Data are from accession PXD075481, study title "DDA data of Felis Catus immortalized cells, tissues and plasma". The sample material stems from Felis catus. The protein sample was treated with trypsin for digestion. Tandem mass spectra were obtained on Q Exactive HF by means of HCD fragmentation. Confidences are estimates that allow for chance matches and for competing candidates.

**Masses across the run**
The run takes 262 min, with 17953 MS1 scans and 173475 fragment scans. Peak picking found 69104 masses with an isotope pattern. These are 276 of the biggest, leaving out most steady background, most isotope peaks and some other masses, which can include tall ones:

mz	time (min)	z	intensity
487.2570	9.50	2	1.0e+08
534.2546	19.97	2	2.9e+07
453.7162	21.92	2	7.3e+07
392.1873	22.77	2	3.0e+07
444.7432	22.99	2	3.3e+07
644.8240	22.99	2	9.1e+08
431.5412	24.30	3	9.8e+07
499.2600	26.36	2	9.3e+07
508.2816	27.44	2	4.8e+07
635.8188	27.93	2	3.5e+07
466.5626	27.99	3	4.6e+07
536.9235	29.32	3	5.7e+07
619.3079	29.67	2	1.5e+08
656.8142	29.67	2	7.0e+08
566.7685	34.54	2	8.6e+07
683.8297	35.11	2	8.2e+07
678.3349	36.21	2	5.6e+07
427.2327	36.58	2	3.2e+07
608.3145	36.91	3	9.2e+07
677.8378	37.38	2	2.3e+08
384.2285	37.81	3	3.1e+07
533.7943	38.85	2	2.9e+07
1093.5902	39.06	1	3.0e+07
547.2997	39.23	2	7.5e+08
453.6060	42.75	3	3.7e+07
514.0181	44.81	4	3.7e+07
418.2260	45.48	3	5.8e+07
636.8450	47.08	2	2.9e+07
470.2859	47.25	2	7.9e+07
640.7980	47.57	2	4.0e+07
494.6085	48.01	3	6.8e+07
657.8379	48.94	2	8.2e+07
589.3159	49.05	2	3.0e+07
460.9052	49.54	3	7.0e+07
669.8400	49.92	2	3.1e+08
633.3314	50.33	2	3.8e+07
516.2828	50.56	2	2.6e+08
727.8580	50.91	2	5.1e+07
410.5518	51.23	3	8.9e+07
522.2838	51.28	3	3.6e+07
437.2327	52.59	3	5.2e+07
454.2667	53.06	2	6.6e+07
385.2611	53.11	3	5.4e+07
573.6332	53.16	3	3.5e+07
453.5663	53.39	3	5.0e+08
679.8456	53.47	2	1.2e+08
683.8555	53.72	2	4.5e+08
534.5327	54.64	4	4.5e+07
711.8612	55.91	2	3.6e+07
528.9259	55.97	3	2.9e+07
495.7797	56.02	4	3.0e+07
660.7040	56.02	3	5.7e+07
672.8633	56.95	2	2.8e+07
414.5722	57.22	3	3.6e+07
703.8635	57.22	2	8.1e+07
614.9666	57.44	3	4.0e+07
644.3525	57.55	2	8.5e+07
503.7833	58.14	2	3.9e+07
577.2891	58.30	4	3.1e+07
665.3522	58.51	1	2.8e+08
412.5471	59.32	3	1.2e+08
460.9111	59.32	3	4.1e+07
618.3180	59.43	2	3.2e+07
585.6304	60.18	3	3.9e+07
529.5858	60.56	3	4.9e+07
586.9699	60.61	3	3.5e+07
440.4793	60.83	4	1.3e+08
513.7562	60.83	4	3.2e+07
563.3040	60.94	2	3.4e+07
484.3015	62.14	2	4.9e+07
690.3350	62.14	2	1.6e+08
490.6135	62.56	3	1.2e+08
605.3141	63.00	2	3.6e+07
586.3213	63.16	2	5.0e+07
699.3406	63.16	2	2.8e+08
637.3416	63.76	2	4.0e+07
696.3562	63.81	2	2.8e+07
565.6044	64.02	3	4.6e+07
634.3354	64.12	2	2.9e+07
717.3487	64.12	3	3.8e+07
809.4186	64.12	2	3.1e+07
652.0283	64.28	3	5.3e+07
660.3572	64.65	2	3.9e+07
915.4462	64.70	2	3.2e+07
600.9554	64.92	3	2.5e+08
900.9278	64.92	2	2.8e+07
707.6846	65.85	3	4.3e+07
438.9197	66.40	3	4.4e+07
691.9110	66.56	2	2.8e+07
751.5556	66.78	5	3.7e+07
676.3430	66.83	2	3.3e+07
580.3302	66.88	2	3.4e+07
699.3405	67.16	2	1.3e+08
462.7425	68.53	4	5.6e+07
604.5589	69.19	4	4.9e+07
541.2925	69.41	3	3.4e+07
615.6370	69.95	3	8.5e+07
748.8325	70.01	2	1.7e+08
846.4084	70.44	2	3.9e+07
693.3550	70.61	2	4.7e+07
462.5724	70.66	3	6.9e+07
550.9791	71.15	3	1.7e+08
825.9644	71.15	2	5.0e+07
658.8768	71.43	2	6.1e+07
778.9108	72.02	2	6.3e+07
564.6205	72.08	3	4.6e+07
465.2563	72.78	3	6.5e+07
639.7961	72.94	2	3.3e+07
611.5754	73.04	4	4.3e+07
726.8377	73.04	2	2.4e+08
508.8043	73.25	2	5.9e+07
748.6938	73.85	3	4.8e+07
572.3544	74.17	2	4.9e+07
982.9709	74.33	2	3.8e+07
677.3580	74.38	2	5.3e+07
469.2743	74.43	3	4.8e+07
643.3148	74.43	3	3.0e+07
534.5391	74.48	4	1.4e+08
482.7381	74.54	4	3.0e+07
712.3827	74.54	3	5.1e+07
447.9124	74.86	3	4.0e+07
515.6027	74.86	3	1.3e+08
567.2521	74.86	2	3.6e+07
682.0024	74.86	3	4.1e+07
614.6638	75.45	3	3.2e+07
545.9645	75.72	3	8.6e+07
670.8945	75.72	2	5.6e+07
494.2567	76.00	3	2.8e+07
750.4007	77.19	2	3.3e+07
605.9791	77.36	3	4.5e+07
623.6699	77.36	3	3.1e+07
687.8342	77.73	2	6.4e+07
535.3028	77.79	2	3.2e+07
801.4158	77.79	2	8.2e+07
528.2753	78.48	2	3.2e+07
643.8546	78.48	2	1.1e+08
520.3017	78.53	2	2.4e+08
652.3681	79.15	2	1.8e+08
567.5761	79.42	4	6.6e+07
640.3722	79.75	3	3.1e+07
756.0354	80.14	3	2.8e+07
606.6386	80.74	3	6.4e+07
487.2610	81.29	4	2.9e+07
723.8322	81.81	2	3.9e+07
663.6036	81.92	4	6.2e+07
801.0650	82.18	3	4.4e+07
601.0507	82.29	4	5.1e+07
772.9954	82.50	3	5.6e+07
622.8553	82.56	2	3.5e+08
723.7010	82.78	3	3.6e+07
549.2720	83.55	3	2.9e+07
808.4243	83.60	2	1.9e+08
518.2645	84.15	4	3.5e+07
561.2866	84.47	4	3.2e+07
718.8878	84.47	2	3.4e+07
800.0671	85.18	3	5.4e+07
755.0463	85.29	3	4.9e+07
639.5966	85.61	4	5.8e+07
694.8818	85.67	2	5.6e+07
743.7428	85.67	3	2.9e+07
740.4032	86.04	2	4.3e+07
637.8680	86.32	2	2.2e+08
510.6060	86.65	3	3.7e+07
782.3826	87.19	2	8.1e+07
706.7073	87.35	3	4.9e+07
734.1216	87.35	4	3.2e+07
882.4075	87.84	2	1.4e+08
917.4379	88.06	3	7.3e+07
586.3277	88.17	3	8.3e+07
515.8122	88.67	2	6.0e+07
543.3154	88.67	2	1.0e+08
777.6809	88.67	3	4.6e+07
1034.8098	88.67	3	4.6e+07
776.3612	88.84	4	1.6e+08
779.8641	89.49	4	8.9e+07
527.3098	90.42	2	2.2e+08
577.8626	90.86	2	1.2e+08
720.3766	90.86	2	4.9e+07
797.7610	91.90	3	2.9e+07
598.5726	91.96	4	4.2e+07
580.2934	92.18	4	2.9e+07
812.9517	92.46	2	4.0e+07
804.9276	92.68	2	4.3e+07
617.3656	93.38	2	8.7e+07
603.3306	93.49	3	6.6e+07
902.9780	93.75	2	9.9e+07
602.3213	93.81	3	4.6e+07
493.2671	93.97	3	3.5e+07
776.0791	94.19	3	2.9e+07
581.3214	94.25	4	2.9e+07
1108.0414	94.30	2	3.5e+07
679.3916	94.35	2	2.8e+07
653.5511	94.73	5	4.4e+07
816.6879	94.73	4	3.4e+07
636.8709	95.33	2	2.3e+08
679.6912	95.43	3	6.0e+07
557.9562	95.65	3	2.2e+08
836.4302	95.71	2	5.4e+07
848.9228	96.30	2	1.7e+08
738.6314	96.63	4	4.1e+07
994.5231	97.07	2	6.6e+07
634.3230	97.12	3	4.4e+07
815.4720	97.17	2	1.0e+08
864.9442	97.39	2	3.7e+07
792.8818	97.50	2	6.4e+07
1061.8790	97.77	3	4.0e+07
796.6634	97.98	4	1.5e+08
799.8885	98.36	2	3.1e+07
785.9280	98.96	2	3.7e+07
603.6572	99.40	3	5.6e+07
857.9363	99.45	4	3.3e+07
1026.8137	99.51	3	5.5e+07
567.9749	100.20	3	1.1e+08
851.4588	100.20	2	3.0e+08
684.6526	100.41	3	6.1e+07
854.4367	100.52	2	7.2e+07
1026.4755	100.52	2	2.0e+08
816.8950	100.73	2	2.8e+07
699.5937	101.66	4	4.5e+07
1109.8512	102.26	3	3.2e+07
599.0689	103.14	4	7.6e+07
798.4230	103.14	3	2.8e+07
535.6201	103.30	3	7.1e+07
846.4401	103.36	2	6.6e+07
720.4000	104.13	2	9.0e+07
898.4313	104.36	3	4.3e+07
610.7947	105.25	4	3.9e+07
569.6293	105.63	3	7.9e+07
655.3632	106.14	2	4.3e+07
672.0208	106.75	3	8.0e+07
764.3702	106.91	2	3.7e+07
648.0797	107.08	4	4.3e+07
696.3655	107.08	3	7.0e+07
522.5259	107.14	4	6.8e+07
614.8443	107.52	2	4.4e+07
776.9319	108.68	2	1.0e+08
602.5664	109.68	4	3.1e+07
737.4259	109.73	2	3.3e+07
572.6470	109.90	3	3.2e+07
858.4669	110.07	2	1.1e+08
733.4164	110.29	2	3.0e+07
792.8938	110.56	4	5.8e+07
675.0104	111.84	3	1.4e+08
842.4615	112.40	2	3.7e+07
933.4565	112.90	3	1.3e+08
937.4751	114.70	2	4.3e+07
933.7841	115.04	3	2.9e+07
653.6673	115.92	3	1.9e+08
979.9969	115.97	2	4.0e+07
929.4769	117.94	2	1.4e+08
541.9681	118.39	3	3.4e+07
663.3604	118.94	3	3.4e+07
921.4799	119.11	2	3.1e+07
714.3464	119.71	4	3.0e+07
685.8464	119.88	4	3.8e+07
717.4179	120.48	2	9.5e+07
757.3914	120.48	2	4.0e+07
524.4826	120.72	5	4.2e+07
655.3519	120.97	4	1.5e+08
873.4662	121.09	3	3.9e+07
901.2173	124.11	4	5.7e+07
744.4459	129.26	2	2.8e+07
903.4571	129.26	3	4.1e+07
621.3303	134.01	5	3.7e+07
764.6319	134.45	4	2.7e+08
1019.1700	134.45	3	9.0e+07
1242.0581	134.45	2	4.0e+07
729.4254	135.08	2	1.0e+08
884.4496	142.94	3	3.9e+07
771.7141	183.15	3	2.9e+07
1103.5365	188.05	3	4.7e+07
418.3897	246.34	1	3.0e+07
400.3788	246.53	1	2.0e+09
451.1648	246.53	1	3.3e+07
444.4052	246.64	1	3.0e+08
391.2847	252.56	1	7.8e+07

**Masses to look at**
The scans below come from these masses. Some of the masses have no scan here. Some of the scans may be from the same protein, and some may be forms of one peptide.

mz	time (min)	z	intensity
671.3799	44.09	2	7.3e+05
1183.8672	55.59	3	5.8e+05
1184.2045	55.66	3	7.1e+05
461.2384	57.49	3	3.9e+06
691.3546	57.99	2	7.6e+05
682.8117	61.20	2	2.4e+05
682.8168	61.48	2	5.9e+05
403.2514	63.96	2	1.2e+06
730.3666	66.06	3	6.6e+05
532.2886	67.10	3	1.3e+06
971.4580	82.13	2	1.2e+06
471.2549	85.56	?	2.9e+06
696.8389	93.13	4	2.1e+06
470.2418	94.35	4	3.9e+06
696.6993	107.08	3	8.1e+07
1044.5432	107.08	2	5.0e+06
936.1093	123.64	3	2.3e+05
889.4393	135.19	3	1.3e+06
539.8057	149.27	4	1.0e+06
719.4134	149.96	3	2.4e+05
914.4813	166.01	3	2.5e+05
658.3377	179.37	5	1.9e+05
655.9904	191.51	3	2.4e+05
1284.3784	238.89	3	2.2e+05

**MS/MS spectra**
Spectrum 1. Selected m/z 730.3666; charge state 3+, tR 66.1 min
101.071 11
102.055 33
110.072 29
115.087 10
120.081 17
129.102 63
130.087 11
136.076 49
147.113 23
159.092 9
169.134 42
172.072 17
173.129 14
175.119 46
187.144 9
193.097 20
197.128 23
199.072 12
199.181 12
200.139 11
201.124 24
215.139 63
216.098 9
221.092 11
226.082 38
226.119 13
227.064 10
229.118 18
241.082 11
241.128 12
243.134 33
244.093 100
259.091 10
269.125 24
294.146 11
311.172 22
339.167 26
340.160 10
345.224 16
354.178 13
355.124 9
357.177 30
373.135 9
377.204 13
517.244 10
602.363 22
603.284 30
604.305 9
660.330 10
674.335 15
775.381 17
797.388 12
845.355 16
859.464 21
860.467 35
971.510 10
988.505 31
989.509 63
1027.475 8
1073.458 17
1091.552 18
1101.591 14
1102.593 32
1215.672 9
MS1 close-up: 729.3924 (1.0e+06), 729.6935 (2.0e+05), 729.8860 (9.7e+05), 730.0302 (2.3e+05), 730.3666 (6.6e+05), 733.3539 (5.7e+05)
Matched peaks: 147.11 y1+ +K, 377.20 y3+ +TE, 674.34 y6+ +APE, 775.38 y7+ +T, 200.14 b2+ +KA, 845.36 b7+, 1073.46 b9+ +ID, 129.10 y1-H2O+, 130.09 y1-NH3+, 311.17 b3-H2O+, 102.06 E immonium
Suggested sequence: KAEEEEEIDIDLTAPETEK [high, 90%]
Source protein: Purkinje cell protein 4 like 1 (A0ABI7X1D9)
Looks chimeric with: ENLLEEQGSIAVR, charge 2, m/z 729.38; its peaks: 175.12 y1+, 244.09 b2+, 345.22 y3+, 357.18 b3+, 602.36 y6+, 859.46 y8+, 988.51 y9+, 1101.59 y10+

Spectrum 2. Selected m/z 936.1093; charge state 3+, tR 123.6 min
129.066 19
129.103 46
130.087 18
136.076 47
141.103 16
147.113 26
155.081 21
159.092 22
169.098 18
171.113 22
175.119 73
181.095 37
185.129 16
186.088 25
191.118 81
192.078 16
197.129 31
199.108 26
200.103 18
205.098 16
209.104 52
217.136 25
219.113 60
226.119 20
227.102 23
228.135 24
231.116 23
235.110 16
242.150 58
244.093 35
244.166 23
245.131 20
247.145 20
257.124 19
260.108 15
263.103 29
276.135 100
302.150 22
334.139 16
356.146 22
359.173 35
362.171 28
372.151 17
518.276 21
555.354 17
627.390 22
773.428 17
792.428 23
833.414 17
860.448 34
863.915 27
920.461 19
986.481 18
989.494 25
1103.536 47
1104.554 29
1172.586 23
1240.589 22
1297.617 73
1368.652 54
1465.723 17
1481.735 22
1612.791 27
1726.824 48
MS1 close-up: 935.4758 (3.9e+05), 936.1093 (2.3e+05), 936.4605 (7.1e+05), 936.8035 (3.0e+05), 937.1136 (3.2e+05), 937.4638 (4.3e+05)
Matched peaks: 175.12 y1+ +R, 860.45 y8+, 989.49 y9+ +E, 1103.54 y10+ +N, 1240.59 y11+ +H, 1297.62 y12+ +G, 1368.65 y13+ +A, 1481.74 y14+ +L, 1612.79 y15+ +M, 1726.82 y17+ +GG, 863.92 y17++, 920.46 y18++ +L, 219.11 b2+ +AF, 276.14 b3+ +G, 191.12 a2+, 186.09 internal-GAG, 200.10 internal-AGA, 228.14 internal-LGG, 242.15 internal-LAG, 244.09 internal-GAD, 257.12 internal-GAGA, 334.14 internal-ADF, 359.17 internal-MLGG, 362.17 internal-DFV
Suggested sequence: AFGAGADFVMLGGMLAGHNESGGELIER [very high, 99%]
Source protein: a variant or close relative of GMP reductase (GMPR, A0ABI7Z2Y3)

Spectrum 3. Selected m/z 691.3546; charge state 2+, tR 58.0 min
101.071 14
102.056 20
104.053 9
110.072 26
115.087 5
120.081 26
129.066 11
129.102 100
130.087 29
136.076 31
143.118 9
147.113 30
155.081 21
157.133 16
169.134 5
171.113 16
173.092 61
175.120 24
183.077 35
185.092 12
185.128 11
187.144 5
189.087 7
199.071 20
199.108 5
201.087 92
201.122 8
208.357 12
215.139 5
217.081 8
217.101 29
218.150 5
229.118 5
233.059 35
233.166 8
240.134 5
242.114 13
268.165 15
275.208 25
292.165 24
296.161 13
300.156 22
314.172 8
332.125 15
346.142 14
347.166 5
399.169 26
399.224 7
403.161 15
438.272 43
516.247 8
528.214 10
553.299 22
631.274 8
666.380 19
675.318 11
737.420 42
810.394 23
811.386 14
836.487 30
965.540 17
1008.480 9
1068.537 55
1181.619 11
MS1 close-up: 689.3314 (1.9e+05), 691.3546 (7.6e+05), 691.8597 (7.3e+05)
Matched peaks: 147.11 y1+ +K, 275.21 y2+ +K, 438.27 y3+ +Y, 553.30 y4+ +D, 666.38 y5+ +L, 737.42 y6+ +A, 836.49 y7+ +V, 965.54 y8+ +E, 1068.54 y9+ +C, 1181.62 y10+ +I, 201.09 b2+ +EA, 314.17 b3+ +I, 129.10 y1-H2O+, 130.09 y1-NH3+, 183.08 b2-H2O+, 296.16 b3-H2O+, 399.17 b4-H2O+, 528.21 b5-H2O+, 102.06 a1+, 173.09 a2+, 143.12 internal-VA-CO, 157.13 internal-AI-CO, 171.11 internal-VA, 185.13 internal-AI, 201.12 internal-EV-CO, 217.10 internal-IC, 229.12 internal-EV, 233.06 internal-CE, 292.17 internal-YK, 300.16 internal-EVA, 332.13 internal-CEV, 346.14 internal-ICE, 399.22 internal-VALD, 136.08 Y immonium
Suggested sequence: EAICEVALDYKK [very high, 99%]
Source protein: Spectrin beta chain (SPTBN1, A0ABI7VRP5)

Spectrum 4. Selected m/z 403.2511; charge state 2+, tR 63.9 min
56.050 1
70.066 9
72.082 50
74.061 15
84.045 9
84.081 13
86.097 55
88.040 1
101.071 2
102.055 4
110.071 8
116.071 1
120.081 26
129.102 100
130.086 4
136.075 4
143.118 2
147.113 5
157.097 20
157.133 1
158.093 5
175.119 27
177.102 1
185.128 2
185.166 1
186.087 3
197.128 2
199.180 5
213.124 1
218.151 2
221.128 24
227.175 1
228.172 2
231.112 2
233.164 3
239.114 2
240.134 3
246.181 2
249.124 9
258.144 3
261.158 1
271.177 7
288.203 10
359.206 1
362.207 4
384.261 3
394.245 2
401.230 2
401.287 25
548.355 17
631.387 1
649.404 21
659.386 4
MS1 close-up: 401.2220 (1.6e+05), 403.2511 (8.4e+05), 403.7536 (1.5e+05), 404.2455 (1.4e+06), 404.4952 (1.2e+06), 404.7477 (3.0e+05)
Matched peaks: 175.12 y1+ +R, 288.20 y2+ +L, 401.29 y3+ +L, 548.36 y4+ +F, 649.40 y5+ +T, 157.10 b2+ +GV, 258.14 b3+ +T, 631.39 b6+ +FLL, 158.09 y1-NH3+, 271.18 y2-NH3+, 384.26 y3-NH3+, 240.13 b3-H2O+, 129.10 a2+, 394.25 precursor-H2O++, 199.18 internal-LL-CO, 221.13 internal-TF-CO, 227.18 internal-LL, 231.11 internal-TF-H2O, 233.16 internal-FL-CO, 249.12 internal-TF, 261.16 internal-FL, 362.21 internal-TFL, 72.08 V immonium, 74.06 T immonium, 86.10 L/I immonium, 120.08 F immonium
Suggested sequence: GVTFLLR [moderate, 70%]
Source protein: Ig-like domain-containing protein (A1BG, A0ABI8APP3), if the peptide is right

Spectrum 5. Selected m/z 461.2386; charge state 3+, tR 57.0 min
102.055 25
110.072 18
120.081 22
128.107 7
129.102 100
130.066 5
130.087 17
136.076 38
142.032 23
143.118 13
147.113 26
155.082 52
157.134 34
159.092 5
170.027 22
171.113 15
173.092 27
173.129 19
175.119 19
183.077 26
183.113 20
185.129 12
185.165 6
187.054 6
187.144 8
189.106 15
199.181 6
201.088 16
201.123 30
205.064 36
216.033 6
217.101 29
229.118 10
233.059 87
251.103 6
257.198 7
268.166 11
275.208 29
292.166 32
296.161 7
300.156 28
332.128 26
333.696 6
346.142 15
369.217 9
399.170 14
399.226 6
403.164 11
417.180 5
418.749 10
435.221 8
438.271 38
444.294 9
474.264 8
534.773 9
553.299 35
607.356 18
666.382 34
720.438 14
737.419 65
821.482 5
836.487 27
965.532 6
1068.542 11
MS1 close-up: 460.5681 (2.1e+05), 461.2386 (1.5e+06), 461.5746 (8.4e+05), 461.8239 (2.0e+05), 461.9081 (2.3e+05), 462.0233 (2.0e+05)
The same neutral mass as scan 3, in a different charge state. Recurring here: that scan's y2+, y3+, y4+, y5+, y6+, y7+, y8+ and y9+.
Matched peaks: 147.11 y1+ +K, 275.21 y2+ +K, 438.27 y3+ +Y, 553.30 y4+ +D, 666.38 y5+ +L, 333.70 y5++, 737.42 y6+ +A, 369.22 y6++, 836.49 y7+ +V, 418.75 y7++, 965.53 y8+ +E, 1068.54 y9+ +C, 534.77 y9++, 201.09 b2+ +EA, 417.18 b4+ +IC, 129.10 y1-H2O+, 130.09 y1-NH3+, 257.20 y2-H2O+, 474.26 y8-H2O++, 183.08 b2-H2O+, 296.16 b3-H2O+, 399.17 b4-H2O+, 102.06 a1+, 173.09 a2+, 300.16 internal-EVA, 332.13 internal-CEV, 346.14 internal-ICE, 399.23 internal-VALD, 403.16 internal-CEVA, 136.08 Y immonium
Suggested sequence: EAICEVALDYKK [very high, 99%]
Source protein: Spectrin beta chain (SPTBN1, A0ABI7VRP5)

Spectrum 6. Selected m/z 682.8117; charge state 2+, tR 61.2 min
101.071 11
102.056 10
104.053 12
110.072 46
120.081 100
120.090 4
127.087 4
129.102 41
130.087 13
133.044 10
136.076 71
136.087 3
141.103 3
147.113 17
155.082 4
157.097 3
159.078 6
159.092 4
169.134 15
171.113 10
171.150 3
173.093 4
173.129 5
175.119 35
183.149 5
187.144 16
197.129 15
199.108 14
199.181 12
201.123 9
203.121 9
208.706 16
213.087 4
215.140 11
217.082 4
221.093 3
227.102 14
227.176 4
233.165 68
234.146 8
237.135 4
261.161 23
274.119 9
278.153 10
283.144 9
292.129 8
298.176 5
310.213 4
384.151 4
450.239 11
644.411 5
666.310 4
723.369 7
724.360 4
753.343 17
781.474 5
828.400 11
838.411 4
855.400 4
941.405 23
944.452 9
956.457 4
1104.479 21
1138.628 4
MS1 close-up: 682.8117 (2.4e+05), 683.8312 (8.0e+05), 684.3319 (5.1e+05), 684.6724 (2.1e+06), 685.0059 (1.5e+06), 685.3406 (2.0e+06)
Matched peaks: 147.11 y1+ +K, 278.15 y2+ +M, 450.24 y4+ +TA, 666.31 y6+ +SE, 753.34 y7+ +S, 941.41 y9+ +GM, 1104.48 y10+ +Y, 261.16 b2+ +LF, 129.10 y1-H2O+, 130.09 y1-NH3+, 233.17 a2+, 155.08 internal-TA-H2O, 173.09 internal-TA, 217.08 internal-SE, 221.09 internal-YG, 102.06 E immonium, 104.05 M immonium, 120.08 F immonium, 136.08 Y immonium
Suggested sequence: LFYGMSSETAMK [very high, 99%]
Source protein: GMP reductase (GMPR, A0ABI7Z2Y3)

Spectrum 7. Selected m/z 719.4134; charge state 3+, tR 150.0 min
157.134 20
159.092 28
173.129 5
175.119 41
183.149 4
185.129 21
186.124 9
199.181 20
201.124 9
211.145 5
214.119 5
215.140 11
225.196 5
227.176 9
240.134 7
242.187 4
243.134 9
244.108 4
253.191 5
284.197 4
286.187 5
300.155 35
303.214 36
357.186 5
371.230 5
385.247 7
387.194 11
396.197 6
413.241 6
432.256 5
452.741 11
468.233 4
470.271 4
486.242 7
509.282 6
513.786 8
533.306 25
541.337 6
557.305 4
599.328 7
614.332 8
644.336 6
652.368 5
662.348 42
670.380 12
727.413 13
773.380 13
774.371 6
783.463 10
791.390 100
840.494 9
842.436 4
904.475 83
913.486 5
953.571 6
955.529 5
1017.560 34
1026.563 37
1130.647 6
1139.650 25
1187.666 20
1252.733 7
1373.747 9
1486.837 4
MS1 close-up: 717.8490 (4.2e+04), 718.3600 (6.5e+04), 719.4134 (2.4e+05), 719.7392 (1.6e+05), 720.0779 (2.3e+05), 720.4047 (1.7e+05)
Matched peaks: 175.12 y1+ +R, 303.21 y2+ +K, 432.26 y3+ +E, 533.31 y4+ +T, 662.35 y5+ +E, 791.39 y6+ +E, 396.20 y6++, 904.48 y7+ +I, 452.74 y7++, 1017.56 y8+ +L, 509.28 y8++, 1130.65 y9+ +L, 1187.67 y10+ +G, 1373.75 y11+ +W, 1486.84 y12+ +L, 185.13 b2+ +LA, 300.16 b3+ +D, 413.24 b4+ +L, 541.34 b5+ +K, 670.38 b6+ +E, 783.46 b7+ +L, 1026.56 b9+ +WG, 513.79 b9++, 1139.65 b10+ +L, 1252.73 b11+ +L, 286.19 y2-NH3+, 644.34 y5-H2O+, 773.38 y6-H2O+, 774.37 y6-NH3+, 387.19 y6-H2O++, 652.37 b6-H2O+, 157.13 a2+, 385.25 a4+, 199.18 internal-LL-CO, 215.14 internal-EL-CO, 227.18 internal-LL, 242.19 internal-LK, 243.13 internal-EL, 244.11 internal-WG, 284.20 internal-GLL, 371.23 internal-LKE, 159.09 W immonium
Suggested sequence: LADLKELWGLLIEETEKR [very high, 99%]
Source protein: Spectrin beta chain (SPTBN1, A0ABI7VRP5)

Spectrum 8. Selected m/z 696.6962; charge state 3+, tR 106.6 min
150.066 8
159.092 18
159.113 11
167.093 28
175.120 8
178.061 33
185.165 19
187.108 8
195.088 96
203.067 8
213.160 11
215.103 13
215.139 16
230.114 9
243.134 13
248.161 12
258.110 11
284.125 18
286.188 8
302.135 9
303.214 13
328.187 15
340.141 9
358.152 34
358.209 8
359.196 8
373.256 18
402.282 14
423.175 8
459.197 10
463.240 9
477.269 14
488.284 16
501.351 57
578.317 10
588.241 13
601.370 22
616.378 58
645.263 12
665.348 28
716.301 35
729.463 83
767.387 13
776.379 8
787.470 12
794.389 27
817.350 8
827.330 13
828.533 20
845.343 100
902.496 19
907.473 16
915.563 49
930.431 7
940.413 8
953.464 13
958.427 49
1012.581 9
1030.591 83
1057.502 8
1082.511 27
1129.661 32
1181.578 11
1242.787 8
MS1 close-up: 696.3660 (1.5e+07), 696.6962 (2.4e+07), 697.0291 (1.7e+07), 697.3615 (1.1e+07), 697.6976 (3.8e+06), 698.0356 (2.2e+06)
Matched peaks: 248.16 y2+ +TK, 477.27 y4+ +TQ, 578.32 y5+ +T, 665.35 y6+ +S, 794.39 y7+ +E, 907.47 y8+ +L, 215.14 b2+ +LT, 767.39 b7+, 953.46 b8+ +W, 1082.51 b9+ +E, 1181.58 b10+ +V, 358.21 y3-H2O+, 359.20 y3-NH3+, 776.38 y7-H2O+, 159.09 W immonium
Suggested sequence: LTGLHNMWEVLESTTQTK [very high, 99%]
Source protein: Spectrin beta chain (SPTBN1, A0ABI7VRP5)
Looks chimeric with: GHYTEGAELVDSVLDVVRK, charge 3, m/z 696.37; its peaks: 195.09 b2+, 303.21 y2+, 358.15 b3+, 402.28 y3+, 459.20 b4+, 501.35 y4+, 588.24 b5+, 616.38 y5+, 645.26 b6+, 716.30 b7+, 729.46 y6+, 828.53 y7+, 845.34 b8+, 915.56 y8+, 958.43 b9+, 1030.59 y9+, 1057.50 b10+, 1129.66 y10+

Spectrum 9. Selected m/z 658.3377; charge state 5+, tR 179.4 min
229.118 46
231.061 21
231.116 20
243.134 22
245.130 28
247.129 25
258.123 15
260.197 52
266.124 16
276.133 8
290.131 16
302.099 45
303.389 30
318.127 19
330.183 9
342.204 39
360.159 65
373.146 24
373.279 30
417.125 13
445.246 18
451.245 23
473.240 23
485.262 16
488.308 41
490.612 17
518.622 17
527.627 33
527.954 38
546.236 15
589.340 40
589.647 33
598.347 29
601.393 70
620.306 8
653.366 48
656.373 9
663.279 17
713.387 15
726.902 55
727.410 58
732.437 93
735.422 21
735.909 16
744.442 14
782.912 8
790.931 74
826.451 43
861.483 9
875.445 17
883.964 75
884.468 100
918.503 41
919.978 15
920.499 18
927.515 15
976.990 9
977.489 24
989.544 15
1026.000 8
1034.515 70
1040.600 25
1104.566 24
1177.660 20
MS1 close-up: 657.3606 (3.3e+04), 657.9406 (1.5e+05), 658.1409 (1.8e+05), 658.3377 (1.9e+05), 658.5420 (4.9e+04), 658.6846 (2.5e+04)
Matched peaks: 260.20 y2+ +LK, 373.28 y3+ +I, 488.31 y4+ +D, 601.39 y5+ +L, 732.44 y6+ +M, 918.50 y7+ +W, 989.54 y8+ +A, 1104.57 y9+ +D, 656.37 b5+, 727.41 b6+ +A, 927.52 b8+ +SL, 1040.60 b9+ +L, 1177.66 b10+ +H, 589.34 b10++, 653.37 b11++ +Q, 726.90 b12++ +F, 790.93 b13++ +Q, 527.63 b13+++, 826.45 b14++ +A, 883.96 b15++ +D, 589.65 b15+++, 976.99 b17++ +AD, 1034.52 b18++ +D, 451.25 y7-NH3++, 875.45 b15-NH3++, 1026.00 b18-NH3++, 229.12 internal-DI, 231.06 internal-DD, 243.13 internal-LE, 245.13 internal-ML, 258.12 internal-AW, 266.12 internal-HQ, 276.13 internal-QF, 290.13 internal-WM-CO, 302.10 internal-DAD, 318.13 internal-WM, 342.20 internal-LDI, 360.16 internal-MLD, 417.13 internal-DADD, 473.24 internal-MLDI, 546.24 internal-WMLD, 884.47 b15++ isotope, 977.49 b17++ isotope
Suggested sequence: KRLEEASLLHQFQADADDIDAWMLDILK isolated at M+3 [very high, 99%]
Source protein: Spectrin beta chain (SPTBN1, A0ABI7VRP5)

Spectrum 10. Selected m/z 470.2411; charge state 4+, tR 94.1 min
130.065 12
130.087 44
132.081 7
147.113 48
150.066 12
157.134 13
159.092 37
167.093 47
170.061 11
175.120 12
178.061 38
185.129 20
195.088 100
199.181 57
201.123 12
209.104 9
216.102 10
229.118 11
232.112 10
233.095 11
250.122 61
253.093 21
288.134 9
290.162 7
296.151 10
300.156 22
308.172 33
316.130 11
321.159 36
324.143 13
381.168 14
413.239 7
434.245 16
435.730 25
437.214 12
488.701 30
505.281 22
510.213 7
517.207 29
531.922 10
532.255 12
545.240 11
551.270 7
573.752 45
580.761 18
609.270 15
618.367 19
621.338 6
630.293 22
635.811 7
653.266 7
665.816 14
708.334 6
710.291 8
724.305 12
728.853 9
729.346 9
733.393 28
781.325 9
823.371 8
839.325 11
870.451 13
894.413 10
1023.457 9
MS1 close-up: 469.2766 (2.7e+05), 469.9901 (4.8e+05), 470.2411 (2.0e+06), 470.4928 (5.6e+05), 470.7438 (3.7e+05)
Matched peaks: 147.11 y1+ +K, 870.45 b8+, 435.73 b8++, 635.81 b12++, 130.09 y1-NH3+
Suggested sequence: HLATGNYLAAEENPSYK [low, 40%]
Source protein: Inositol 1,4,5-trisphosphate receptor (ITPR3, A0ABI7YNJ1), if the peptide is right

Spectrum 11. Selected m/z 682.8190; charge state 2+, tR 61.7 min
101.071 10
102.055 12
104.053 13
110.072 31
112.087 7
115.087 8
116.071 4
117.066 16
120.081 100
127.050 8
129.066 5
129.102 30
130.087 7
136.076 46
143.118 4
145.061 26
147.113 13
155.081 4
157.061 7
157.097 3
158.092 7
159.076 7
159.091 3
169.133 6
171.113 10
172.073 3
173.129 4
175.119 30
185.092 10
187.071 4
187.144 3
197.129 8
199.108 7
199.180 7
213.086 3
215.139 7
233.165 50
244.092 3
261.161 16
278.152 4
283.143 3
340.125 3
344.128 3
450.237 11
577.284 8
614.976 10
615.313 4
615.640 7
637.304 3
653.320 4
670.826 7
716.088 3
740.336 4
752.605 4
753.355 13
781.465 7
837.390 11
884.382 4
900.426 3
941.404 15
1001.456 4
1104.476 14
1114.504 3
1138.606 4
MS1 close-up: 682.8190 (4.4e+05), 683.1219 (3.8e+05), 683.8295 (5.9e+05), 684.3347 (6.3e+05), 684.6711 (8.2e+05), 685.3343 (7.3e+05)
Same precursor as scan 6 and at about the same time. Shared peaks include that scan's b2+, y1+, y2+, y4+, y7+, y9+ and y10+.
Matched peaks: 147.11 y1+ +K, 278.15 y2+ +M, 450.24 y4+ +TA, 753.36 y7+ +SSE, 884.38 y8+ +M, 941.40 y9+ +G, 1104.48 y10+ +Y, 261.16 b2+ +LF, 129.10 y1-H2O+, 130.09 y1-NH3+, 233.17 a2+, 102.06 E immonium, 104.05 M immonium, 120.08 F immonium, 136.08 Y immonium
Suggested sequence: LFYGMSSETAMK [very high, 99%]
Source protein: GMP reductase (GMPR, A0ABI7Z2Y3)

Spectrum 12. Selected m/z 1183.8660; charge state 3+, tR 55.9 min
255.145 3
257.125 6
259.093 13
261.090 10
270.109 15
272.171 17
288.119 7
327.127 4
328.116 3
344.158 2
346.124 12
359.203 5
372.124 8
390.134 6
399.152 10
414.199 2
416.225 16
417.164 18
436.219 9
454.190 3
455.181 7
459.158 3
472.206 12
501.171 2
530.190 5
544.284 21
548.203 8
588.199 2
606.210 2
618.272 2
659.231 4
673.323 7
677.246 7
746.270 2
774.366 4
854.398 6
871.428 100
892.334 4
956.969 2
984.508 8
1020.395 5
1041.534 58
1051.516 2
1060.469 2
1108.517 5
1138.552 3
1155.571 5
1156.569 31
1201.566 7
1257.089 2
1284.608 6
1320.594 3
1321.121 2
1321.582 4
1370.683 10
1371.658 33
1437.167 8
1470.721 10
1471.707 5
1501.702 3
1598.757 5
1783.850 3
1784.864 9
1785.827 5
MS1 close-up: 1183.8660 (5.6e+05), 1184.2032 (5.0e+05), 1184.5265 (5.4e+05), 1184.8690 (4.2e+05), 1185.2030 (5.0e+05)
Matched peaks: 272.17 y2+ +PR, 359.20 y3+ +S, 416.23 y4+ +G, 544.28 y5+ +Q, 673.32 y6+ +E, 774.37 y7+ +T, 871.43 y8+ +P, 436.22 y8++, 984.51 y9+ +L, 1041.53 y10+ +G, 1156.57 y11+ +N(deam), 1284.61 y12+ +Q, 1371.66 y13+ +S, 1470.72 y14+ +V, 1598.76 y15+ +Q, 1784.86 y17+ +GE, 956.97 y18++ +K, 1108.52 y21++ +DTS, 1201.57 y22++ +W, 1437.17 y26++, 1501.70 y27++ +E, 288.12 b3+ +ASE, 417.16 b4+ +E, 548.20 b5+ +M, 677.25 b6+ +E, 892.33 b8+ +SQ, 1020.40 b9+ +Q, 255.15 y2-NH3+, 854.40 y8-NH3+, 1138.55 y11-H2O+, 1257.09 y23-NH3++, 1320.59 y24-H2O++, 1321.12 y24-NH3++, 270.11 b3-H2O+, 399.15 b4-H2O+, 530.19 b5-H2O+, 659.23 b6-H2O+, 746.27 b7-H2O+, 257.13 internal-QQ, 259.09 internal-EE, 261.09 internal-EM, 328.12 internal-SEE-H2O, 344.16 internal-SQQ, 346.12 internal-SEE, 372.12 internal-EEM-H2O, 390.13 internal-EEM, 414.20 internal-GEQV
Suggested sequence: ASEEMESQQQWDTSKGEQVSQN(deam)GLPTEQGSPR [high, 95%]
Source protein: Spectrin beta chain (SPTBN1, A0ABI7VRP5)

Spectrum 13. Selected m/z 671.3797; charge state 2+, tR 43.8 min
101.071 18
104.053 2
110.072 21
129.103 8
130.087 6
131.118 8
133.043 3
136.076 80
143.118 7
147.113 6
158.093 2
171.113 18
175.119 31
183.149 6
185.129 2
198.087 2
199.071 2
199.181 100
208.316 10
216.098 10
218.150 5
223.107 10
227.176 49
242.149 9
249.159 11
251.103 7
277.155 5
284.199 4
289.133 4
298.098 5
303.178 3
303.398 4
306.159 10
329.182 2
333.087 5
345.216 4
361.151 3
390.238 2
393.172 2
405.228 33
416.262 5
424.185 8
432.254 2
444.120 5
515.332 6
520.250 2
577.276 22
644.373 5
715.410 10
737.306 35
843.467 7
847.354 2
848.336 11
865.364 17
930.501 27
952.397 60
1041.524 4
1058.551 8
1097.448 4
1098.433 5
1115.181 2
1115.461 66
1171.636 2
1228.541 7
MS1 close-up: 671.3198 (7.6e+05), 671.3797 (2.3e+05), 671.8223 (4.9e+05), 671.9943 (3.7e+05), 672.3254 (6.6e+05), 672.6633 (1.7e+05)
Matched peaks: 175.12 y1+ +R, 303.18 y2+ +Q, 416.26 y3+ +L, 515.33 y4+ +V, 644.37 y5+ +E, 715.41 y6+ +A, 843.47 y7+ +Q, 930.50 y8+ +S, 1058.55 y9+ +Q, 1171.64 y10+ +L, 171.11 b2+ +VA, 284.20 b3+ +L, 158.09 y1-NH3+, 1041.52 y9-NH3+, 143.12 a2+, 101.07 Q immonium
Suggested sequence: VALQSQAEVLQR [very high, 99%]
Source protein: IRG-type G domain-containing protein (IRGQ, A0ABI7YYL5)
Looks chimeric with: ILYSQC(cam)GDVMR, charge 2, m/z 671.32; its peaks: 227.18 b2+, 306.16 y2+, 390.24 b3+, 405.23 y3+, 577.28 y5+, 737.31 y6+, 865.36 y7+, 952.40 y8+, 1115.46 y9+, 1228.54 y10+

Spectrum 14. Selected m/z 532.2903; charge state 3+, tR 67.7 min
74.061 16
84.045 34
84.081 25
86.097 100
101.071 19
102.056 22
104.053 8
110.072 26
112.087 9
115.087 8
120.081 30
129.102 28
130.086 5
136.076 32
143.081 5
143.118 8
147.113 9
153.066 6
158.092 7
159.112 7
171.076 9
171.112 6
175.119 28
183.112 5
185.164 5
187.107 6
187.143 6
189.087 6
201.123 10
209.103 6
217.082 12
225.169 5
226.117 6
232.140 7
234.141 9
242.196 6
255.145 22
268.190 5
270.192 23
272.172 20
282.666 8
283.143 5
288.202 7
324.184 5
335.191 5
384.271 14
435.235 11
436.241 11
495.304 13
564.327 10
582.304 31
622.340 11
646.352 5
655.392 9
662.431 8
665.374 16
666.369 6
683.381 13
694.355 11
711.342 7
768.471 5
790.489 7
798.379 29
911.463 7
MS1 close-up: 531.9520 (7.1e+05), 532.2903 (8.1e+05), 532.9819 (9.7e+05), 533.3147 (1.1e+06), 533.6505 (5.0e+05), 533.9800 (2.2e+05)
Matched peaks: 147.11 y1+ +K, 74.06 y1++, 234.14 y2+ +S, 335.19 y3+ +T, 436.24 y4+ +T, 622.34 y6+ +SV, 646.35 b6+, 129.10 y1-H2O+, 130.09 y1-NH3+, 84.05 E-H2O immonium, 84.08 K-NH3 immonium, 102.06 E immonium, 120.08 F immonium
Suggested sequence: KFVVDGVEVSVTTSK [high, 90%]
Source protein: non-specific serine/threonine protein kinase (SLK, A0ABI7VZE5)
Looks chimeric with: RIPQSTLSEFYPR, charge 3, m/z 531.95; its peaks: 175.12 y1+, 270.19 b2+, 272.17 y2+, 435.24 y3+, 495.30 b4+, 582.30 y4+, 683.38 b6+, 711.34 y5+, 798.38 y6+, 911.46 y7+

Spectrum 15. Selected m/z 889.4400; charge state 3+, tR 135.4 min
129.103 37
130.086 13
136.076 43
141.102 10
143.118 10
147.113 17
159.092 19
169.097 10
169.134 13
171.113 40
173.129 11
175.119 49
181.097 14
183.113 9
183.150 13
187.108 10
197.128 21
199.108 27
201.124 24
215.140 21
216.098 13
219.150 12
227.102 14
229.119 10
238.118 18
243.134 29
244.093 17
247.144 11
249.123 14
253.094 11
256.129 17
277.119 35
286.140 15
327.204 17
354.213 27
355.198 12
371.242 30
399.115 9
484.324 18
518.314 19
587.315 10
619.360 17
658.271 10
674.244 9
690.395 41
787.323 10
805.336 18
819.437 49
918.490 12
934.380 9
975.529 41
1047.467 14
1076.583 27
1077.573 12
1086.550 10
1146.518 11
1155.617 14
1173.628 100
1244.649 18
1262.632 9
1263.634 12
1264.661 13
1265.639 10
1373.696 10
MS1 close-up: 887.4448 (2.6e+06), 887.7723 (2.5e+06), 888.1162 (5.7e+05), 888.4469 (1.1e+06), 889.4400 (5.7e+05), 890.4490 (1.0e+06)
Matched peaks: 175.12 y1+ +R, 371.24 y3+ +PV, 518.31 y4+ +F, 619.36 y5+ +T, 690.40 y6+ +A, 819.44 y7+ +E, 918.49 y8+ +V, 975.53 y9+ +G, 1076.58 y10+ +T, 1173.63 y11+ +P, 587.32 y11++, 1244.65 y12+ +A, 1373.70 y13+ +E, 243.13 b2+ +LE, 658.27 b6+, 805.34 b7+ +F, 1047.47 b9+ +LE, 1146.52 b10+ +V, 354.21 y3-NH3+, 1155.62 y11-H2O+, 787.32 b7-H2O+, 215.14 a2+, 141.10 internal-AP-CO, 169.10 internal-AP, 169.13 internal-PV-CO, 171.11 internal-PT-CO, 181.10 internal-PT-H2O, 197.13 internal-PV, 199.11 internal-PT, 201.12 internal-EV-CO, 216.10 internal-DQ-CO, 219.15 internal-VF-CO, 229.12 internal-EV, 238.12 internal-PTG-H2O, 244.09 internal-DQ, 247.14 internal-VF, 249.12 internal-TF, 256.13 internal-PTG, 277.12 internal-FE, 286.14 internal-GVE, 355.20 internal-PTGV
Suggested sequence: LEGDDQFLEVFEAPTGVEATFPVR [very high, 99%]
Source protein: Ig-like domain-containing protein (A1BG, A0ABI8APP3)

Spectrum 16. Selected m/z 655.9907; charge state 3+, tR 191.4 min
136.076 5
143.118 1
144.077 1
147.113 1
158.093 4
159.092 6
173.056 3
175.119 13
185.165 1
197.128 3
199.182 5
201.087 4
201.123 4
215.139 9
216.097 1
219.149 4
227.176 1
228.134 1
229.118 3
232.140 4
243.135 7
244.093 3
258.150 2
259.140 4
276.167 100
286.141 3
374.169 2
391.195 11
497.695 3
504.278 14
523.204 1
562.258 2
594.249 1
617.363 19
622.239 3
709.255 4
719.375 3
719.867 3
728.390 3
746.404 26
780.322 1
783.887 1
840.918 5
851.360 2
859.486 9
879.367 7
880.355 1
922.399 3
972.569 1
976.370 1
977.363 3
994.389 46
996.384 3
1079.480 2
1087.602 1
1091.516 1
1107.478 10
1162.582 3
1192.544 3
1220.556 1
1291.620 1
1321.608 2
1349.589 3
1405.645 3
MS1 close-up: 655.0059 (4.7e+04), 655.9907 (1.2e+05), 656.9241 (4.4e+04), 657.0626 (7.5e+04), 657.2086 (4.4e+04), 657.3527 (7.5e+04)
Matched peaks: 175.12 y1+ +R, 276.17 y2+ +T, 391.20 y3+ +D, 504.28 y4+ +I, 617.36 y5+ +L, 746.40 y6+ +E, 859.49 y7+ +L, 972.57 y8+ +L, 1087.60 y9+ +D, 783.89 y13++, 840.92 y14++ +N, 173.06 b2+ +DG, 286.14 b3+ +L, 622.24 b6+ +NE(na)A, 879.37 b8+ +WA, 994.39 b9+ +D, 1107.48 b10+ +L, 1220.56 b11+ +L, 1349.59 b12+ +E, 158.09 y1-NH3+, 259.14 y2-NH3+, 374.17 y3-NH3+, 728.39 y6-H2O+, 976.37 b9-H2O+, 977.36 b9-NH3+, 594.25 a6+, 1079.48 a10+, 1321.61 a12+, 199.18 internal-LL-CO, 201.12 internal-DL-CO, 215.14 internal-LE-CO, 227.18 internal-LL, 228.13 internal-LN, 229.12 internal-DL, 243.14 internal-LE, 159.09 W immonium
Suggested sequence: DGLNEAWADLLELIDTR with a sodium ion in place of a proton (+21.982 Da); the site is not settled [high, 90%]
Source protein: Spectrin beta chain (SPTBN1, A0ABI7VRP5)

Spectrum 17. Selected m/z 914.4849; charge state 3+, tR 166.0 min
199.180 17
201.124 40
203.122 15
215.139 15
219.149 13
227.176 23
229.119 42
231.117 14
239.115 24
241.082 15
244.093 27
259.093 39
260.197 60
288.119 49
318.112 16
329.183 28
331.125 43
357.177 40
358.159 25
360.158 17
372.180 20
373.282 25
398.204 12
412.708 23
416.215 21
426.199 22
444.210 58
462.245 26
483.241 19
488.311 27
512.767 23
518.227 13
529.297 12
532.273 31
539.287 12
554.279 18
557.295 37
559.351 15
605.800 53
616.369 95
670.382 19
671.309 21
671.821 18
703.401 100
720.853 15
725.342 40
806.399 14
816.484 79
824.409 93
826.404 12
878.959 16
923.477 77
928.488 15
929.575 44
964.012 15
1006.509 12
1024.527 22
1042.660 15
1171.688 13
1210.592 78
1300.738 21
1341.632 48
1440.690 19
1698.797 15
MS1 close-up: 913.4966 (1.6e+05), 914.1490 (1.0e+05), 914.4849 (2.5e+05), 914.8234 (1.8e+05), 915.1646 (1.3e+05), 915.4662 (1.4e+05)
Matched peaks: 260.20 y2+ +IK, 373.28 y3+ +I, 488.31 y4+ +D, 559.35 y5+ +A, 616.37 y6+ +G, 703.40 y7+ +S, 816.48 y8+ +L, 929.58 y9+ +I, 1042.66 y10+ +L, 1171.69 y11+ +E, 1300.74 y12+ +E, 239.12 b2+ +HT, 483.24 b4+ +IM, 554.28 b5+ +A, 725.34 b7+ +GN, 824.41 b8+ +V, 412.71 b8++, 923.48 b9+ +V, 462.25 b9++, 1024.53 b10+ +T, 512.77 b10++, 1210.59 b12+ +GE, 605.80 b12++, 1341.63 b13+ +M, 1440.69 b14+ +V, 720.85 b14++, 1698.80 b16+ +EE, 806.40 b8-H2O+, 1006.51 b10-H2O+, 532.27 b11-H2O++, 199.18 internal-LI-CO, 201.12 internal-VT, 203.12 internal-MV-CO, 215.14 internal-TI, 227.18 internal-LI, 229.12 internal-VE, 231.12 internal-MV, 241.08 internal-EE-H2O, 244.09 internal-GAD, 259.09 internal-EE, 288.12 internal-TGE, 318.11 internal-GEM, 329.18 internal-LSGA, 331.13 internal-SGAD, 357.18 internal-GADI, 358.16 internal-VEE, 360.16 internal-EMV, 372.18 internal-EEL
Suggested sequence: HTIMAGNVVTGEMVEELILSGADIIK isolated at M+1 [very high, 99%]
Source protein: GMP reductase (GMPR, A0ABI7Z2Y3)

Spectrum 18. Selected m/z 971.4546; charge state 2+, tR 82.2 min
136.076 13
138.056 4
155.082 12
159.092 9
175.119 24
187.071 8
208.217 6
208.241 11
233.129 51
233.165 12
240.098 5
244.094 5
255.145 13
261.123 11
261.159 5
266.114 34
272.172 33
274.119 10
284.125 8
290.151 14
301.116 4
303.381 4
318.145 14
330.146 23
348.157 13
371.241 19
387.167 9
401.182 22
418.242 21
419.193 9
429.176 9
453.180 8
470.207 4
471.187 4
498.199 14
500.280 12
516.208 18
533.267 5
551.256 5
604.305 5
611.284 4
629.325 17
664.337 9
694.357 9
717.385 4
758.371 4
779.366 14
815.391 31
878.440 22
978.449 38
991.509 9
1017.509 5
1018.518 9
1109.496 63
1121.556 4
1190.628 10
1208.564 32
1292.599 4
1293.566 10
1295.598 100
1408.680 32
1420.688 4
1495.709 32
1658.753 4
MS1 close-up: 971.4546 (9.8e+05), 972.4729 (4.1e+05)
Matched peaks: 175.12 y1+ +R, 272.17 y2+ +P, 371.24 y3+ +V, 500.28 y4+ +E, 629.33 y5+ +E, 758.37 y6+ +E, 815.39 y7+ +G, 978.45 y8+ +Y, 1109.50 y9+ +M, 1208.56 y10+ +V, 1295.60 y11+ +S, 1408.68 y12+ +I, 1495.71 y13+ +S, 187.07 b2+ +EG, 284.13 b3+ +P, 255.15 y2-NH3+, 266.11 b3-H2O+, 429.18 b4-H2O+, 516.21 b5-H2O+, 155.08 internal-GP, 233.13 internal-PY-CO, 261.12 internal-PY, 318.15 internal-GPY, 330.15 internal-PYS-H2O, 348.16 internal-PYS, 136.08 Y immonium
Suggested sequence: EGPYSISVMYGEEEVPR [very high, 99%]
Source protein: Calponin-homology (CH) domain-containing protein (FLNA, A0ABI7VSR4)
Looks chimeric with: FSGLDQC(cam)DGGWLADGSVR, charge 2, m/z 970.45; its peaks: 418.24 y4+, 533.27 y5+, 604.31 y6+, 717.39 y7+, 1017.51 y10+

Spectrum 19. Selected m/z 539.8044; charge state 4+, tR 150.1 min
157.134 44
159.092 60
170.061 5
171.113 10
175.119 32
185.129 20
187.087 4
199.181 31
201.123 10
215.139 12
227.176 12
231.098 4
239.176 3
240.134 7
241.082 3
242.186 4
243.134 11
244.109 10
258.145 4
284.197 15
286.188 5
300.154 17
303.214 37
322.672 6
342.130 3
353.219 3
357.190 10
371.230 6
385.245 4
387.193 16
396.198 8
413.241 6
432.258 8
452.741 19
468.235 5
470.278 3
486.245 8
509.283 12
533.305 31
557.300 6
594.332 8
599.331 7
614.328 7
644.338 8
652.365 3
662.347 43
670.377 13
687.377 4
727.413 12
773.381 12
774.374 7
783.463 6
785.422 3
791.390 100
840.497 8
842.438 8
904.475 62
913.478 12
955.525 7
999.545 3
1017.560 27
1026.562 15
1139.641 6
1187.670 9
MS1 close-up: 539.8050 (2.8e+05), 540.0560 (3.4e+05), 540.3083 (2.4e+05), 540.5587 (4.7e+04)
The same neutral mass as scan 7, in a different charge state and at about the same time. Recurring here: that scan's y5+, y6+, y6++, y7+, y7++, y8+, y8++ and y10+.
Matched peaks: 175.12 y1+ +R, 303.21 y2+ +K, 432.26 y3+ +E, 533.31 y4+ +T, 662.35 y5+ +E, 791.39 y6+ +E, 396.20 y6++, 904.48 y7+ +I, 452.74 y7++, 1017.56 y8+ +L, 509.28 y8++, 1187.67 y10+ +GL, 594.33 y10++, 687.38 y11++ +W, 185.13 b2+ +LA, 300.15 b3+ +D, 413.24 b4+ +L, 670.38 b6+ +KE, 783.46 b7+ +L, 1026.56 b9+ +WG, 1139.64 b10+ +L, 286.19 y2-NH3+, 644.34 y5-H2O+, 322.67 y5-H2O++, 773.38 y6-H2O+, 387.19 y6-H2O++, 999.55 y8-H2O+, 652.37 b6-H2O+, 157.13 a2+, 385.25 a4+, 171.11 internal-GL, 199.18 internal-LL-CO, 215.14 internal-EL-CO, 227.18 internal-LL, 231.10 internal-ET, 240.13 internal-KE-H2O, 242.19 internal-LK, 243.13 internal-EL, 244.11 internal-WG, 258.15 internal-KE, 284.20 internal-GLL, 353.22 internal-LKE-H2O, 357.19 internal-LWG, 371.23 internal-LKE, 470.28 internal-LWGL, 159.09 W immonium
Suggested sequence: LADLKELWGLLIEETEKR [very high, 99%]
Source protein: Spectrin beta chain (SPTBN1, A0ABI7VRP5)

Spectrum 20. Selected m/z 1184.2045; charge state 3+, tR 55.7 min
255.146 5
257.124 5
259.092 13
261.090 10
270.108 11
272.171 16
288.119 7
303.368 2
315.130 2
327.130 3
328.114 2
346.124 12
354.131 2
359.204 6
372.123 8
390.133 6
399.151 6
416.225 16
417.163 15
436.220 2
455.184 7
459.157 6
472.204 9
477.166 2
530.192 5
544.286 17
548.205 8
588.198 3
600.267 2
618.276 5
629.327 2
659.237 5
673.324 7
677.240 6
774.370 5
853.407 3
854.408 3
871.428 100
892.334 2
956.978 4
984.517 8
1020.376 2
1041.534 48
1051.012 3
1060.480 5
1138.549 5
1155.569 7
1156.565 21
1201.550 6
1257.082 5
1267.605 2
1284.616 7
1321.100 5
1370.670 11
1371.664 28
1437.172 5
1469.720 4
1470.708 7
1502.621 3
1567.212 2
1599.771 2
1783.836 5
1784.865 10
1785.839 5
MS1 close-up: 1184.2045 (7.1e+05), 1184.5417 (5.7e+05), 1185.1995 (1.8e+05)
Matched peaks: 272.17 y2+ +PR, 359.20 y3+ +S, 416.23 y4+ +G, 544.29 y5+ +Q, 673.32 y6+ +E, 774.37 y7+ +T, 871.43 y8+ +P, 436.22 y8++, 984.52 y9+ +L, 1041.53 y10+ +G, 1156.57 y11+ +N(deam), 1284.62 y12+ +Q, 1371.66 y13+ +S, 1470.71 y14+ +V, 1784.87 y17+ +GEQ, 956.98 y18++ +K, 1051.01 y20++ +TS, 1201.55 y22++ +WD, 1437.17 y26++, 1567.21 y28++ +ME, 288.12 b3+ +ASE, 417.16 b4+ +E, 548.21 b5+ +M, 677.24 b6+ +E, 892.33 b8+ +SQ, 1020.38 b9+ +Q, 255.15 y2-NH3+, 853.41 y8-H2O+, 854.41 y8-NH3+, 1138.55 y11-H2O+, 1267.61 y12-NH3+, 1257.08 y23-NH3++, 1321.10 y24-NH3++, 270.11 b3-H2O+, 399.15 b4-H2O+, 530.19 b5-H2O+, 659.24 b6-H2O+, 257.12 internal-QQ, 259.09 internal-EE, 261.09 internal-EM, 315.13 internal-GEQ, 328.11 internal-SEE-H2O, 346.12 internal-SEE, 372.12 internal-EEM-H2O, 390.13 internal-EEM, 477.17 internal-SEEM, 600.27 internal-PTEQGS
Suggested sequence: ASEEMESQQQWDTSKGEQVSQN(deam)GLPTEQGSPR isolated at M+1 [high, 90%]
Source protein: Spectrin beta chain (SPTBN1, A0ABI7VRP5)

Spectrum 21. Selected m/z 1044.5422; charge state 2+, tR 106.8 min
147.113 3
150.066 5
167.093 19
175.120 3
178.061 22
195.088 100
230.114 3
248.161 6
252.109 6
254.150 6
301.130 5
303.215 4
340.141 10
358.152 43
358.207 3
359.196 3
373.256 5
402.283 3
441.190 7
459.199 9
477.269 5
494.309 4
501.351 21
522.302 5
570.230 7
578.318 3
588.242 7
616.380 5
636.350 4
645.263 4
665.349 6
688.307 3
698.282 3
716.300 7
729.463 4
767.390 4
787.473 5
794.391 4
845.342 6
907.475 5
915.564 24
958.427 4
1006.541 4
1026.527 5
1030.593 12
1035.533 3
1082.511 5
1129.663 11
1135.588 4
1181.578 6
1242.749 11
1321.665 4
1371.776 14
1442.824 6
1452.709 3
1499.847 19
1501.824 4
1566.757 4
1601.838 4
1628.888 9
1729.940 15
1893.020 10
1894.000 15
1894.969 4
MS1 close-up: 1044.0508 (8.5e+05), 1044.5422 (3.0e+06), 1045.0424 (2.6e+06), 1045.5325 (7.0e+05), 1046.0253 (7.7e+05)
Same neutral mass as scan 8, in a different charge state and at about the same time. Recurring here: scan 8's b9+, b10+, y2+, y4+, y5+, y6+, y7+ and y8+.
Matched peaks: 147.11 y1+ +K, 248.16 y2+ +T, 477.27 y4+ +TQ, 578.32 y5+ +T, 665.35 y6+ +S, 794.39 y7+ +E, 907.48 y8+ +L, 1006.54 y9+ +V, 1135.59 y10+ +E, 1321.67 y11+ +W, 1452.71 y12+ +M, 1566.76 y13+ +N, 522.30 b5+, 636.35 b6+ +N, 767.39 b7+ +M, 1082.51 b9+ +WE, 1181.58 b10+ +V, 358.21 y3-H2O+, 359.20 y3-NH3+, 254.15 b3-H2O+, 494.31 a5+
Suggested sequence: LTGLHNMWEVLESTTQTK [very high, 99%]
Source protein: Spectrin beta chain (SPTBN1, A0ABI7VRP5)
Looks chimeric with: GHYTEGAELVDSVLDVVRK, charge 2, m/z 1044.04; its peaks: 195.09 b2+, 303.22 y2+, 358.15 b3+, 402.28 y3+, 459.20 b4+, 501.35 y4+, 588.24 b5+, 616.38 y5+, 645.26 b6+, 716.30 b7+, 729.46 y6+, 845.34 b8+, 915.56 y8+, 958.43 b9+, 1030.59 y9+, 1129.66 y10+, 1242.75 y11+, 1442.82 y13+, 1499.85 y14+, 1628.89 y15+, 1729.94 y16+

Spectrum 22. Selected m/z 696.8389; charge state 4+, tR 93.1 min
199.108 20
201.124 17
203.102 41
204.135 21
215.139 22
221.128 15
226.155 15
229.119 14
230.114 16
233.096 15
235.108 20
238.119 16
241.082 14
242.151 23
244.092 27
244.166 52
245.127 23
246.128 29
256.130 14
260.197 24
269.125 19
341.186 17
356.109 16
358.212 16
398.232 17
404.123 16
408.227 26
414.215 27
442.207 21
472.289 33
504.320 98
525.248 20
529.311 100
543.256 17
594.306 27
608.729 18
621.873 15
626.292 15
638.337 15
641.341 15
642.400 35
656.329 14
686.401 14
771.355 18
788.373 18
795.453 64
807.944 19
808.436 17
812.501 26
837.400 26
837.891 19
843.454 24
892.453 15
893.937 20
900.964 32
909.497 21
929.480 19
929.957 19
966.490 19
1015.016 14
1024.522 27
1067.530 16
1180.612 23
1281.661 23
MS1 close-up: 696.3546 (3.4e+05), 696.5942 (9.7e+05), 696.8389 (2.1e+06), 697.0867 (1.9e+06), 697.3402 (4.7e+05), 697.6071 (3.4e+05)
Matched peaks: 621.87 y11++, 686.40 y12++ +E, 807.94 y14++ +NE, 843.45 y15++ +A, 900.96 y16++ +D, 966.49 y17++ +M, 1067.53 y19++ +TT, 892.45 y16-NH3++, 241.08 b2-NH3+, 356.11 b3-NH3+, 230.11 a2+
Suggested sequence: QEDFMTTMDANEEKINAVVETGRR [high, 90%]
Source protein: Spectrin beta chain (SPTBN1, A0ABI7VRP5)
Looks chimeric with: TTPTGWTLDQC(cam)IQTGVDNPGHPFIK, charge 4, m/z 696.59; its peaks: 203.10 b2+, 260.20 y2+, 504.32 y4+, 795.45 y7+, 909.50 y8+, 1024.52 y9+, 1180.61 y11+, 1281.66 y12+

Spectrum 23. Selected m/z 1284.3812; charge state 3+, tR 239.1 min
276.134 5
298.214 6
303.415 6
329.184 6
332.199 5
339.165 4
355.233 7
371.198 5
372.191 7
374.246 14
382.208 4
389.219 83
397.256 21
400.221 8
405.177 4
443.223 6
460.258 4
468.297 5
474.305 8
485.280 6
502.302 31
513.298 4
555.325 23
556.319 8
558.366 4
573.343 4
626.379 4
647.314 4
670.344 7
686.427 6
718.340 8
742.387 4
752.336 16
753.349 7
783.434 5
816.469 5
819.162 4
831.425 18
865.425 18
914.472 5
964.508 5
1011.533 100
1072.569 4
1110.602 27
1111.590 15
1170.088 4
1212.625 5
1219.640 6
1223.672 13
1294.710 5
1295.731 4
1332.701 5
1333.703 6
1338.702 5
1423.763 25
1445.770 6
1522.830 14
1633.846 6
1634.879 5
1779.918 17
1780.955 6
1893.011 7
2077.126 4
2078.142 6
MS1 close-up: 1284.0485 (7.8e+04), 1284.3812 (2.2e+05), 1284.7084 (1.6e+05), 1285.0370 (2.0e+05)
Matched peaks: 397.26 y3+ +HIK, 468.30 y4+ +A, 555.33 y5+ +S, 670.34 y6+ +D, 783.43 y7+ +L, 914.47 y8+ +M, 1011.53 y9+ +P, 1110.60 y10+ +V, 1223.67 y11+ +L, 1294.71 y12+ +A, 1423.76 y13+ +E, 1522.83 y14+ +V, 1779.92 y16+ +EQ, 1893.01 y17+ +L, 2077.13 y19+ +AL, 389.22 b3+ +LQF, 502.30 b4+ +I, 686.43 b6+ +LA, 1072.57 b9+ +EEQ, 1219.64 b10+ +F, 1332.70 b11+ +I, 1633.85 y15-NH3+, 372.19 b3-NH3+, 485.28 b4-NH3+, 474.31 a4+, 276.13 internal-QF, 298.21 internal-ILA, 329.18 internal-LSQ, 374.25 internal-FIL, 400.22 internal-SQIA, 405.18 internal-EQF, 1333.70 b11+ isotope, 2078.14 y19+ isotope
Suggested sequence: LQFILAEEQFILSQIALLEQVEALVPMLDSAHIK isolated at M+1 [high, 95%]
Source protein: Dynactin subunit 3 (DCTN3, A0ABI7XGW3)

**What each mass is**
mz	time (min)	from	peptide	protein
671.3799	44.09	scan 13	VALQSQAEVLQR	IRGQ
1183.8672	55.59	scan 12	ASEEMESQQQWDTSKGEQVSQN(deam)GLPTEQGSPR	SPTBN1
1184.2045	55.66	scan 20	ASEEMESQQQWDTSKGEQVSQN(deam)GLPTEQGSPR isolated at M+1	SPTBN1
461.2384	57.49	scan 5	EAICEVALDYKK	SPTBN1
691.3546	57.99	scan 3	EAICEVALDYKK	SPTBN1
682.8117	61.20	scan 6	LFYGMSSETAMK	GMPR
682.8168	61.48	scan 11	LFYGMSSETAMK	GMPR
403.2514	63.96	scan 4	GVTFLLR (uncertain)	A1BG, if the peptide is right
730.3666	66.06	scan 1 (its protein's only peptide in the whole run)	KAEEEEEIDIDLTAPETEK	Purkinje cell protein 4 like 1 (A0ABI7X1D9) (rests on one peptide)
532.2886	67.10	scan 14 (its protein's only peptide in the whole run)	KFVVDGVEVSVTTSK	SLK (rests on one peptide)
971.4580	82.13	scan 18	EGPYSISVMYGEEEVPR	FLNA
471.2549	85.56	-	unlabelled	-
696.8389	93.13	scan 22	QEDFMTTMDANEEKINAVVETGRR	SPTBN1
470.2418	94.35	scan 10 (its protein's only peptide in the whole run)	HLATGNYLAAEENPSYK (only a guess)	ITPR3, if the peptide is right (rests on one peptide)
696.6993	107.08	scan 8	LTGLHNMWEVLESTTQTK	SPTBN1
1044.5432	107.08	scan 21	LTGLHNMWEVLESTTQTK	SPTBN1
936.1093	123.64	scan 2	AFGAGADFVMLGGMLAGHNESGGELIER	a variant or close relative of GMPR
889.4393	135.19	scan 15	LEGDDQFLEVFEAPTGVEATFPVR	A1BG
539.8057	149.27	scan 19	LADLKELWGLLIEETEKR	SPTBN1
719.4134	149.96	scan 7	LADLKELWGLLIEETEKR	SPTBN1
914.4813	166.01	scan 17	HTIMAGNVVTGEMVEELILSGADIIK isolated at M+1	GMPR
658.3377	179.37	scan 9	KRLEEASLLHQFQADADDIDAWMLDILK isolated at M+3	SPTBN1
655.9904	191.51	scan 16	DGLNEAWADLLELIDTR with a sodium ion in place of a proton (+21.982 Da); the site is not settled	SPTBN1
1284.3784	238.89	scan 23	LQFILAEEQFILSQIALLEQVEALVPMLDSAHIK isolated at M+1	DCTN3

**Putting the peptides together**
- Scans 2, 6, 11 and 17: 3 peptides of GMP reductase (GMPR, A0ABI7Z2Y3) or of its close relatives.
- Scans 3, 5, 7, 8, 9, 12, 16, 19, 20, 21 and 22: 7 peptides of Spectrin beta chain (SPTBN1, A0ABI7VRP5). These scans cover residues 725-752, 1198-1221, 1342-1359, 1554-1571, 1768-1784, 2096-2127 and 2246-2257 of its 2351 residues.